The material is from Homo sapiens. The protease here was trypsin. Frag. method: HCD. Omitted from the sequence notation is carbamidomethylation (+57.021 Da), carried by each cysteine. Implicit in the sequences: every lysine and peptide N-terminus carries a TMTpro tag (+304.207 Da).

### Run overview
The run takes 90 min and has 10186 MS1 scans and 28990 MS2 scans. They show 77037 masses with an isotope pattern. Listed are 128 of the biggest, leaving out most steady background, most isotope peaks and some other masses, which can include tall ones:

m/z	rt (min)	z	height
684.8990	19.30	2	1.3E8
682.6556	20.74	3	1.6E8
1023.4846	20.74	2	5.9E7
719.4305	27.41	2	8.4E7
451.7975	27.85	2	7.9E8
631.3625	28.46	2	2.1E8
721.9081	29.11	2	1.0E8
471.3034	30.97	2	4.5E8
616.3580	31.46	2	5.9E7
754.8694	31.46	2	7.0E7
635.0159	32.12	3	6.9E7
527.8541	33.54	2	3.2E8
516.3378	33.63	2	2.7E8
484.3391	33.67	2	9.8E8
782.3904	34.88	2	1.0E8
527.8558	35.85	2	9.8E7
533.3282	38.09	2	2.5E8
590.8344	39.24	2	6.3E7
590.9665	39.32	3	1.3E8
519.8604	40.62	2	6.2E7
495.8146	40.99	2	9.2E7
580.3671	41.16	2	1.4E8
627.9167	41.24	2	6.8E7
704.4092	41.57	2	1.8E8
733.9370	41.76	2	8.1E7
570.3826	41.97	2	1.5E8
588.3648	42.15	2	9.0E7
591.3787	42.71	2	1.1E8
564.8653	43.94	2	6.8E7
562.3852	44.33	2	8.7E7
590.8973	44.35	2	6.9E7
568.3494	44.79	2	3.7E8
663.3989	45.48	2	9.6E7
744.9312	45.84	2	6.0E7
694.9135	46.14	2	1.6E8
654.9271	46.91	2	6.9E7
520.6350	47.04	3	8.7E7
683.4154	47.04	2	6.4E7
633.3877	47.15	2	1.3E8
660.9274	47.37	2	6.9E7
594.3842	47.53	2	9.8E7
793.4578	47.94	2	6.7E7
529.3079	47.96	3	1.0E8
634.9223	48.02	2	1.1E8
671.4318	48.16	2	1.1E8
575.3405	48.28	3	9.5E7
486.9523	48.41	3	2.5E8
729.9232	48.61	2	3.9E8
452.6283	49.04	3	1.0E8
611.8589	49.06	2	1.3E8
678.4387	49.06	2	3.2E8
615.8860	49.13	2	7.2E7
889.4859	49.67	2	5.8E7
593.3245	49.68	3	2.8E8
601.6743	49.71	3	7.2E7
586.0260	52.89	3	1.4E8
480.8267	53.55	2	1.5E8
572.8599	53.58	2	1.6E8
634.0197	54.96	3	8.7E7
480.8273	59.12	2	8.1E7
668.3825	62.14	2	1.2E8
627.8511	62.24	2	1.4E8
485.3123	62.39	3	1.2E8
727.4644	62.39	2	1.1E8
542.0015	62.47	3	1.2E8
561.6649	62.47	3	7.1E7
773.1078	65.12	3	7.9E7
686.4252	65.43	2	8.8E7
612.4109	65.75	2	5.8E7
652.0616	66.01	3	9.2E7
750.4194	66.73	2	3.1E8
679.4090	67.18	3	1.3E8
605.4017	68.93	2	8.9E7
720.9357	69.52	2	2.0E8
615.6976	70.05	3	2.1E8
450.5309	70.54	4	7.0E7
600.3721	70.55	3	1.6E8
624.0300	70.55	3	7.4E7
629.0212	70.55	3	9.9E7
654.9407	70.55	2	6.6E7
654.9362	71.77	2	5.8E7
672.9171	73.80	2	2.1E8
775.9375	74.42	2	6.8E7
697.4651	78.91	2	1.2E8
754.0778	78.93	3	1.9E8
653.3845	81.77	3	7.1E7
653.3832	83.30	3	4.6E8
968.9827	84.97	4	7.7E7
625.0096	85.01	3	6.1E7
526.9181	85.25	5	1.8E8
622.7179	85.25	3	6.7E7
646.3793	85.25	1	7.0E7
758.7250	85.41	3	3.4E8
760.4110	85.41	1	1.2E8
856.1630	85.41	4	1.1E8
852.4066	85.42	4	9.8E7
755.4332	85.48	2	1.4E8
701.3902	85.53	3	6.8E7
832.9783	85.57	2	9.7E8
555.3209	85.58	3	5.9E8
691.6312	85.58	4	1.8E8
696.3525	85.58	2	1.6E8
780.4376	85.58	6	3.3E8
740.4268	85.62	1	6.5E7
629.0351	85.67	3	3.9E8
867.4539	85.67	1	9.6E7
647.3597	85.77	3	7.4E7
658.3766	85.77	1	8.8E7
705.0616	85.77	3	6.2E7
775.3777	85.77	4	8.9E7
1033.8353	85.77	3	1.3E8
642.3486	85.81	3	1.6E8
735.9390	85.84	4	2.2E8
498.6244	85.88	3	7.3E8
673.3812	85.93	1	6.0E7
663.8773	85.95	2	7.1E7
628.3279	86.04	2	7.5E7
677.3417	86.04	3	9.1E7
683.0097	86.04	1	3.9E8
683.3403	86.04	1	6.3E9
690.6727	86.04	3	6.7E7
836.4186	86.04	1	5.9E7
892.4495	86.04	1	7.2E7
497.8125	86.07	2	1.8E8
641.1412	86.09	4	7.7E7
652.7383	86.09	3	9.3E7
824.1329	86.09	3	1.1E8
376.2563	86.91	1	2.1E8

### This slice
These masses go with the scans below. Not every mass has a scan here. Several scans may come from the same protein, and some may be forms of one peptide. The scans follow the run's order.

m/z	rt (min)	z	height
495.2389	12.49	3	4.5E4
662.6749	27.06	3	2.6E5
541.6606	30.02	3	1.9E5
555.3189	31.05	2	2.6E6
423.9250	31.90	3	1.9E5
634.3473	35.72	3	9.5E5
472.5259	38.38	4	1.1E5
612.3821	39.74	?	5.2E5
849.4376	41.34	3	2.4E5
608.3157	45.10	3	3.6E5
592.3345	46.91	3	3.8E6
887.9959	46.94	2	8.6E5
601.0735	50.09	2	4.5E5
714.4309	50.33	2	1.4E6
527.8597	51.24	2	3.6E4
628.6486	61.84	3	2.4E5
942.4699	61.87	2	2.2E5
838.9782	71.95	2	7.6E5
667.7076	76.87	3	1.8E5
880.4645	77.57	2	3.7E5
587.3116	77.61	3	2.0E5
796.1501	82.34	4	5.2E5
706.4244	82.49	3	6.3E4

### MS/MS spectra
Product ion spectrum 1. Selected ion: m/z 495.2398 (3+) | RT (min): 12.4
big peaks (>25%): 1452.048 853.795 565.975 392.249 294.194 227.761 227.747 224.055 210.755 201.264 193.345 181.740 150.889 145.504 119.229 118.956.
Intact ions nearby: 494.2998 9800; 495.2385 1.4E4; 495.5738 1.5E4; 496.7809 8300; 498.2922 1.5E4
Fragment ions: nothing assigned
Candidate: unknown

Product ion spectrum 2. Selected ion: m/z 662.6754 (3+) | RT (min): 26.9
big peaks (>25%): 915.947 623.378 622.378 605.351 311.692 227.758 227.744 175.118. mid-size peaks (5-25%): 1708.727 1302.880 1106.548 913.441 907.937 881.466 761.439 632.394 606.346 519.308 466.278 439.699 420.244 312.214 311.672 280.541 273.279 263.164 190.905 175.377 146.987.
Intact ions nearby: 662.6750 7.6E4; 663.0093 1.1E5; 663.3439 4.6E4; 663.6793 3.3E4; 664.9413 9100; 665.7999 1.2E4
Fragment ions: 175.12: y1 +R; 263.16: y4++ +PPR; 622.38: y5 +P; 311.69: y5++; 420.24: b1 +D; 519.31: b2 +V; 632.39: b3 +L; 761.44: b4 +E; 1106.55: b7 +TED; 605.35: y5-NH3
Candidate: DVLETEDEEPPPRR
Conf.: 99%
From: Cip1-interacting zinc finger protein (CIZ1, Q9ULV3)

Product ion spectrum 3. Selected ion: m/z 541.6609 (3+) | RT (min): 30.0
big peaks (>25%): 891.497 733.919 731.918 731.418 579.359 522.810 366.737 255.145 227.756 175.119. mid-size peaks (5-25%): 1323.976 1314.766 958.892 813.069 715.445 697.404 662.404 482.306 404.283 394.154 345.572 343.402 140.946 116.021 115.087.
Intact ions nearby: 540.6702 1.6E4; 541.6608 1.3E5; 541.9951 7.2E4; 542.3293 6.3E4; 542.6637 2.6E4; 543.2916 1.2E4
Fragment ions: 175.12: y1 +R; 482.31: y4 +PLP; 579.36: y5 +P; 891.50: y8 +PSQ; 404.28: b1 +V; 366.74: b4++ +TAR; 522.81: b7++ +PSQ; 255.15: y2-NH3; 715.45: b4-NH3
Candidate: VTARPSQPPLPR
Conf.: 90%
From: Cip1-interacting zinc finger protein (CIZ1, Q9ULV3)

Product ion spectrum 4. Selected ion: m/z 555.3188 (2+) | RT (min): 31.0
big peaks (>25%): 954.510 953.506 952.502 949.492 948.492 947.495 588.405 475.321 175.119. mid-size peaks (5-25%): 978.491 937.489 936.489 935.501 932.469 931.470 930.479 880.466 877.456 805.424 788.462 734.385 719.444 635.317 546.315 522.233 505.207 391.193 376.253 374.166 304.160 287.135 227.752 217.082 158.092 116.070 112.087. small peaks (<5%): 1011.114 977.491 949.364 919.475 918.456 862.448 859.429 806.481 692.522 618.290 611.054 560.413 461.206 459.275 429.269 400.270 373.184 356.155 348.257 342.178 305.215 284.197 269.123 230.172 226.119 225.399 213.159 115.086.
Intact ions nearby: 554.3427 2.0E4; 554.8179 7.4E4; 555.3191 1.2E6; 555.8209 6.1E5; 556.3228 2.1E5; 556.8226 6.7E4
Fragment ions: 175.12: y1 +R; 304.16: y2 +E; 391.19: y3 +S; 522.23: y4 +M; 635.32: y5 +L; 734.39: y6 +V; 376.25: b1 +A; 475.32: b2 +V; 588.41: b3 +L; 719.44: b4 +M; 806.48: b5 +S; 158.09: y1-NH3; 287.14: y2-NH3; 373.18: y3-H2O; 374.17: y3-NH3; 505.21: y4-NH3; 618.29: y5-NH3; 788.46: b5-H2O; 348.26: a1; 560.41: a3; 546.32: precursor-H2O++; 461.21: int. LMSE; 112.09: imm. R-NH3; 305.22: intact tag
Candidate: AVLMSER
Conf.: 99%
From: Clustered mitochondria protein homolog (CLUH, O75153)

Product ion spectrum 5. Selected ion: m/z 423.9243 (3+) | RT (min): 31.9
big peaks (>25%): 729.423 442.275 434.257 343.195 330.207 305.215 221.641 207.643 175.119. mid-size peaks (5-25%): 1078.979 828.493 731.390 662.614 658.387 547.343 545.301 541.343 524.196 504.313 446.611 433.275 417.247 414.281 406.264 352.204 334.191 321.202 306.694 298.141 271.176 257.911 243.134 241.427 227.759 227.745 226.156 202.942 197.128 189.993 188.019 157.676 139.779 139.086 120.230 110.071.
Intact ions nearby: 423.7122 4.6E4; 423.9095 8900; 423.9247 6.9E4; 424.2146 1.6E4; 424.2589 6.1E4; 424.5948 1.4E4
Fragment ions: 175.12: y1 +R; 417.25: y3 +LE; 545.30: y4 +Q; 658.39: y5 +L; 729.42: y6 +A; 828.49: y7 +V; 442.28: b1 +H; 221.64: b1++; 541.34: b2 +V; 271.18: b2++; 306.69: b3++ +A; 414.28: a1; 110.07: imm. H; 305.22: intact tag
Candidate: HVALQLER
Conf.: 99%
From: Splicing regulator ARVCF (ARVCF, O00192)

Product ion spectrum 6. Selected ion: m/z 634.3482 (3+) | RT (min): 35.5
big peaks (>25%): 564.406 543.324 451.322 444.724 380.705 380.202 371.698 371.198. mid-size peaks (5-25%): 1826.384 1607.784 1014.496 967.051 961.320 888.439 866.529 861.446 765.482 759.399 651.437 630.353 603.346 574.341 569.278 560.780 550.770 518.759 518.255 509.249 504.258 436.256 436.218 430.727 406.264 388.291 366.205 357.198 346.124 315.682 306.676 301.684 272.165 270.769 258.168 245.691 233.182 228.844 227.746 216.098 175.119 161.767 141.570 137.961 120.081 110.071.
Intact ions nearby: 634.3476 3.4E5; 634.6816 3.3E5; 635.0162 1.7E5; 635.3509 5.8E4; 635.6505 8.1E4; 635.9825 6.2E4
Fragment ions: 451.32: y1 +K; 564.41: y2 +L; 651.44: y3 +S; 765.48: y4 +N; 866.53: y5 +T; 406.26: b1 +T; 543.32: b2 +H; 272.17: b2++; 630.35: b3 +S; 315.68: b3++; 759.40: b4 +E; 380.20: b4++; 888.44: b5 +E; 444.72: b5++; 518.26: b6++ +F; 306.68: b3-H2O++; 371.20: b4-H2O++; 509.25: b6-H2O++; 216.10: int. TN; 346.12: int. SEE; 110.07: imm. H; 120.08: imm. F; 518.76: b6++ 13C
Candidate: THSEEFTNSLK
Conf.: 99%
From: SH2 domain-containing protein 4A (SH2D4A, Q9H788)

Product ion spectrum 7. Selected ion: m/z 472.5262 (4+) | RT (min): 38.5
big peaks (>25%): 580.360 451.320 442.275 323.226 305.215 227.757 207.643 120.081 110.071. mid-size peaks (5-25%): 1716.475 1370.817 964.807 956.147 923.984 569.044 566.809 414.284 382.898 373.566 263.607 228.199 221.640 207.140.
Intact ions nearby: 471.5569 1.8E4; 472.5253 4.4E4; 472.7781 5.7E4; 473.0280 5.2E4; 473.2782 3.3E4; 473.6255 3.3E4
Fragment ions: nothing assigned
Candidate: unknown

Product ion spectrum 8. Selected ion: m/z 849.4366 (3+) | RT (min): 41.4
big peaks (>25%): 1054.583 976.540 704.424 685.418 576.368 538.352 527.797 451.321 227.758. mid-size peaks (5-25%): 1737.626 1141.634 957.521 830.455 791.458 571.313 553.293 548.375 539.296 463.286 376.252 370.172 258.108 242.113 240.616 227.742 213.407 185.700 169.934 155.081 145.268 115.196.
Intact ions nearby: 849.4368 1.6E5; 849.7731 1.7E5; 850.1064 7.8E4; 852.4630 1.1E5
Fragment ions: 451.32: y1 +K; 538.35: y2 +S; 685.42: y3 +F; 1054.58: y7; 527.80: y7++; 571.31: y8++ +S; 376.25: b1 +A; 463.29: b2 +S; 576.37: b3 +L; 704.42: b4 +Q; 791.46: b5 +S; 976.54: b7 +GQ; 548.38: a3; 155.08: int. PG; 242.11: int. SPG; 258.11: int. QE; 370.17: int. PGSQ
Candidate: ASLQSGQEGAGDSPGSQFSK
Conf.: 99%
From: Forkhead box protein O1 (FOXO1, Q12778)

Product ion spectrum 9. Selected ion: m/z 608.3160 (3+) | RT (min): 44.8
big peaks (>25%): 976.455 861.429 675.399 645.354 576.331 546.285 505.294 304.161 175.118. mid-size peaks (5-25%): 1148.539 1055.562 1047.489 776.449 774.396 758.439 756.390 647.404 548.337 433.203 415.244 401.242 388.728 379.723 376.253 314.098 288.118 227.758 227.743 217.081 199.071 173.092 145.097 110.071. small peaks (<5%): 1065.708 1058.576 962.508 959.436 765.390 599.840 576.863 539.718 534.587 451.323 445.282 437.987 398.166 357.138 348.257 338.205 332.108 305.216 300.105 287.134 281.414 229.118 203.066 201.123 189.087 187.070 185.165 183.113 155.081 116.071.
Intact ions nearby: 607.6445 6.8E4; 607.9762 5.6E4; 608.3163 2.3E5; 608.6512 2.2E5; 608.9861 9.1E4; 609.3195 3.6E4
Fragment ions: 175.12: y1 +R; 304.16: y2 +E; 433.20: y3 +E; 546.29: y4 +L; 645.35: y5 +V; 774.40: y6 +E; 861.43: y7 +S; 976.46: y8 +D; 1047.49: y9 +A; 1148.54: y10 +T; 376.25: b1 +A; 505.29: b2 +E; 576.33: b3 +A; 675.40: b4 +V; 776.45: b5 +T; 962.51: b7 +AD; 287.13: y2-NH3; 756.39: y6-H2O; 959.44: y8-NH3; 758.44: b5-H2O; 348.26: a1; 548.34: a3; 647.40: a4; 145.10: int. TA-CO; 155.08: int. TA-H2O; 173.09: int. TA; 183.11: int. VT-H2O; 187.07: int. AD; 189.09: int. SE-CO; 199.07: int. SE-H2O; 201.12: int. VT; 203.07: int. DS; 217.08: int. SE; 229.12: int. EV; 288.12: int. TAD; 314.10: int. DSE-H2O; 332.11: int. DSE; 305.22: intact tag
Candidate: AEAVTADSEVLEER
Conf.: 99%
From: Complex I assembly factor TIMMDC1, mitochondrial (TIMMDC1, Q9NPL8)

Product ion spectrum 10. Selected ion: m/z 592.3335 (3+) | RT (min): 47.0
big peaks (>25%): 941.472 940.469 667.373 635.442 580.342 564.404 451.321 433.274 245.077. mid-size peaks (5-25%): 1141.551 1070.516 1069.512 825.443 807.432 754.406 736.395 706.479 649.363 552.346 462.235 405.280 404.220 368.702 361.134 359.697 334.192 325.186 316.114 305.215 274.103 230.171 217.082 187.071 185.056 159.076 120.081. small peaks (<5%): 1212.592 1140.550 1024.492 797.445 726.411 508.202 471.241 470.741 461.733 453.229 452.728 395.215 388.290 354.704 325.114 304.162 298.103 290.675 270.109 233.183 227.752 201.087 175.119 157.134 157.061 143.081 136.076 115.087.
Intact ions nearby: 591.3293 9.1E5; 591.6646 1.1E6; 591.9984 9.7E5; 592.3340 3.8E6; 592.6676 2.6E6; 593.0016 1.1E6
Fragment ions: 451.32: y1 +K; 564.40: y2 +L; 635.44: y3 +A; 706.48: y4 +A; 433.27: b1 +Q; 580.34: b2 +F; 667.37: b3 +S; 754.41: b4 +S; 825.44: b5 +A; 940.47: b6 +D; 1069.51: b7 +E; 1140.55: b8 +A; 649.36: b3-H2O; 736.40: b4-H2O; 807.43: b5-H2O; 405.28: a1; 552.35: a2; 726.41: a4; 797.45: a5; 115.09: int. AA-CO; 143.08: int. AA; 159.08: int. SA; 187.07: int. AD; 201.09: int. EA; 217.08: int. DE-CO; 245.08: int. DE; 274.10: int. SAD; 298.10: int. ADE-H2O; 316.11: int. ADE; 361.13: int. SSAD; 120.08: imm. F; 305.22: intact tag; 941.47: b6 13C; 1070.52: b7 13C; 1141.55: b8 13C
Candidate: QFSSADEAALK
Conf.: 99%
From: Methylcrotonoyl-CoA carboxylase beta chain, mitochondrial (MCCC2, Q9HCC0)

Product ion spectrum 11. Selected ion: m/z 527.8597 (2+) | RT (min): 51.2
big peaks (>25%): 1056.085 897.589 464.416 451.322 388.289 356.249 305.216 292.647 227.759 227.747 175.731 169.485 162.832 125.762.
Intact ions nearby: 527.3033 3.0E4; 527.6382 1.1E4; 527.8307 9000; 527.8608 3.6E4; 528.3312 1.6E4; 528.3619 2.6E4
Fragment ions: nothing assigned
Candidate: unknown

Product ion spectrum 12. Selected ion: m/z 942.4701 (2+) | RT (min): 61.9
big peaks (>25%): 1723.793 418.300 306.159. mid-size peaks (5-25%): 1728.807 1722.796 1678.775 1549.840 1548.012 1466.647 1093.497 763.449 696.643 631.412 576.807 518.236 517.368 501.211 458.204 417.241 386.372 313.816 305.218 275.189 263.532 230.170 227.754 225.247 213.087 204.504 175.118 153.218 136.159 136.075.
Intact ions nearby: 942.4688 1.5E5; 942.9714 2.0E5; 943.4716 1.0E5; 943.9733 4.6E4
Fragment ions: 175.12: y1 +R; 306.16: y2 +M; 518.24: y4 +PD; 1093.50: y9; 1466.65: y12 +VNC; 418.30: b1 +L; 517.37: b2 +V; 631.41: b3 +N; 501.21: y4-NH3; 213.09: int. PD
Candidate: LVNCPETFTPDMR
Conf.: 99%
From: Pyruvate dehydrogenase phosphatase regulatory subunit, mitochondrial (PDPR, Q8NCN5)

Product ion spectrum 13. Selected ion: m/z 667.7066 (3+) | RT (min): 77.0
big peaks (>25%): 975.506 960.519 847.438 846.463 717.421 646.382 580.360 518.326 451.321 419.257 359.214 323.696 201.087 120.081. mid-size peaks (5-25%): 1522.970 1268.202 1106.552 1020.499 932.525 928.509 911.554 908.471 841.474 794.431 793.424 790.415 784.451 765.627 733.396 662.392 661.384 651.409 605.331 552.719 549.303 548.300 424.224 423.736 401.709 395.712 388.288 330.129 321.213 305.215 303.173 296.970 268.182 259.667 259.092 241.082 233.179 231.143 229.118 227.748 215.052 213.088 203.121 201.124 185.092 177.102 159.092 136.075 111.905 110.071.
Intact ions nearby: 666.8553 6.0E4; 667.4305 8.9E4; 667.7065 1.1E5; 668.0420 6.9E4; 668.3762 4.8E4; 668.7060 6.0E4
Fragment ions: 451.32: y1 +K; 580.36: y2 +E; 784.45: y4 +GF; 841.47: y5 +G; 928.51: y6 +S; 419.26: b1 +N; 605.33: b2 +W; 733.40: b3 +Q; 790.42: b4 +G; 847.44: b5 +G; 960.52: b6 +I; 932.53: a6; 120.08: imm. F; 159.09: imm. W; 305.22: intact tag
Candidate: NWQGGILSGGFEK
Conf.: 99%
From: Pyruvate dehydrogenase phosphatase regulatory subunit, mitochondrial (PDPR, Q8NCN5)

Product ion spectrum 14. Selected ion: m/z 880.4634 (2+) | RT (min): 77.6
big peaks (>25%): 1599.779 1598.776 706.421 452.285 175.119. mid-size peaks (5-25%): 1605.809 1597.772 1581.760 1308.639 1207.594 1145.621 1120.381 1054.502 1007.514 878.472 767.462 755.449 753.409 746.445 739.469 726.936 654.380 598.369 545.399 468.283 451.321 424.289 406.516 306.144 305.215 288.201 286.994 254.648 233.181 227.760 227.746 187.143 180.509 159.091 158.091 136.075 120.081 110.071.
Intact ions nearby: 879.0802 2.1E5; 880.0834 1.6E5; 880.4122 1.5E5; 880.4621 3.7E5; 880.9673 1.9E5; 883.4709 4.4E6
Fragment ions: 175.12: y1 +R; 288.20: y2 +L; 706.42: y6; 878.47: y8 +GD; 1007.51: y9 +E; 1207.59: y11 +AE; 1308.64: y12 +T; 452.29: b1 +F; 753.41: b4 +TAE; 1054.50: b7 +EGD; 158.09: y1-NH3; 424.29: a1; 306.14: int. GFT; 120.08: imm. F; 305.22: intact tag
Candidate: FTAEEGDLGFTLR
Conf.: 99%
From: Rhophilin-2 (RHPN2, Q8IUC4) (or a close relative)

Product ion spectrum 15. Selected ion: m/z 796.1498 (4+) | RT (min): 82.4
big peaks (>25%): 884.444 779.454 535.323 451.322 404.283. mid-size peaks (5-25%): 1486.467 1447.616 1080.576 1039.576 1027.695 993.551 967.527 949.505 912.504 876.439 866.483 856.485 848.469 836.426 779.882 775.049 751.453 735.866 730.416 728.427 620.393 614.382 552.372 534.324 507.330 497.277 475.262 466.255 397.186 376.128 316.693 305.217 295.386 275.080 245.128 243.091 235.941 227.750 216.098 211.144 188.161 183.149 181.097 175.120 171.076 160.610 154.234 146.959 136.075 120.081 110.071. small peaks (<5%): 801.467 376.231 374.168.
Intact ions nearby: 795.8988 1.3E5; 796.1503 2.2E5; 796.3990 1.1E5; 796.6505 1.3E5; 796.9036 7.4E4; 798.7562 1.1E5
Fragment ions: 451.32: y1 +K; 614.38: y2 +Y; 728.43: y3 +N; 856.49: y4 +Q; 993.55: y5 +H; 497.28: y5++; 1080.58: y6 +S; 735.87: y9++ +NFE; 884.44: y12++ +PLS; 404.28: b1 +V; 535.32: b2 +M; 779.45: b4 +PF; 866.48: b5 +S; 967.53: b6 +T; 848.47: b5-H2O; 949.51: b6-H2O; 507.33: a2; 751.45: a4; 183.15: int. PL-CO; 211.14: int. PL; 216.10: int. NT; 245.13: int. PF; 275.08: int. CN; 376.13: int. CNT; 110.07: imm. H; 120.08: imm. F; 136.08: imm. Y; 305.22: intact tag
Candidate: VMPFSTACNTPLSNFESHQNYK at M+1
Conf.: 95%
From: Isoleucine--tRNA ligase, cytoplasmic (IARS1, P41252)

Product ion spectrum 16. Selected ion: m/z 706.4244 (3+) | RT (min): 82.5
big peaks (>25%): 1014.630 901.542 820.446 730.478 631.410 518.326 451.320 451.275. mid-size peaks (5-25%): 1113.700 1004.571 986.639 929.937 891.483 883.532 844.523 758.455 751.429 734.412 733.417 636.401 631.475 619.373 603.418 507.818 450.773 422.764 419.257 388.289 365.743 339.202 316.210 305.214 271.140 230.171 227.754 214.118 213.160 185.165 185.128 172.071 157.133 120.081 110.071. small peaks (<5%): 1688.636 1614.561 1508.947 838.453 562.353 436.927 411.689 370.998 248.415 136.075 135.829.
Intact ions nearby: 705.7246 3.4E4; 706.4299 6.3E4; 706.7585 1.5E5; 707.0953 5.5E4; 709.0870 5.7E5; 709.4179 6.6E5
Fragment ions: nothing assigned
Candidate: unassigned

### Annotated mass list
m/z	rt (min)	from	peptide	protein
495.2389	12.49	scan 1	unlabelled	-
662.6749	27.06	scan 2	DVLETEDEEPPPRR	CIZ1
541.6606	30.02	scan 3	VTARPSQPPLPR	CIZ1
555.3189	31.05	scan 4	AVLMSER	CLUH
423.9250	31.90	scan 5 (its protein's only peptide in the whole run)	HVALQLER	ARVCF (rests on one peptide)
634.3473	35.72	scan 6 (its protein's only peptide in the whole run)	THSEEFTNSLK	SH2D4A (rests on one peptide)
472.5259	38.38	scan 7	unlabelled	-
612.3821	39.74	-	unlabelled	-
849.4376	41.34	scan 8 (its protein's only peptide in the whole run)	ASLQSGQEGAGDSPGSQFSK	FOXO1 (rests on one peptide)
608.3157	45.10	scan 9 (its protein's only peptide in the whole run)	AEAVTADSEVLEER	TIMMDC1 (rests on one peptide)
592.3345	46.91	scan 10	QFSSADEAALK	MCCC2
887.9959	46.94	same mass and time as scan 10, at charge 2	QFSSADEAALK	MCCC2
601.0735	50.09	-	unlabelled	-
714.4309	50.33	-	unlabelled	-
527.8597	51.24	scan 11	unlabelled	-
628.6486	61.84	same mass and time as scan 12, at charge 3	LVNCPETFTPDMR	PDPR
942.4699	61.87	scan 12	LVNCPETFTPDMR	PDPR
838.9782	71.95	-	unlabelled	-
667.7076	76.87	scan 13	NWQGGILSGGFEK	PDPR
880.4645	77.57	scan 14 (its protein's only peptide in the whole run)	FTAEEGDLGFTLR	RHPN2 (or a close relative) (rests on one peptide)
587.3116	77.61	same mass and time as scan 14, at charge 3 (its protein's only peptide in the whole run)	FTAEEGDLGFTLR	RHPN2 (or a close relative) (rests on one peptide)
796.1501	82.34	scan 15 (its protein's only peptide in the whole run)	VMPFSTACNTPLSNFESHQNYK at M+1	IARS1 (rests on one peptide)
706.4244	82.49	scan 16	unlabelled	-

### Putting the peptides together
- Scans 2 and 3: 2 peptides of Cip1-interacting zinc finger protein (CIZ1, Q9ULV3). These scans cover residues 641-654 and 880-891 of its 898 residues.
- Scans 12 and 13: 2 peptides of Pyruvate dehydrogenase phosphatase regulatory subunit, mitochondrial (PDPR, Q8NCN5). These scans cover residues 295-307 and 354-366 of its 879 residues.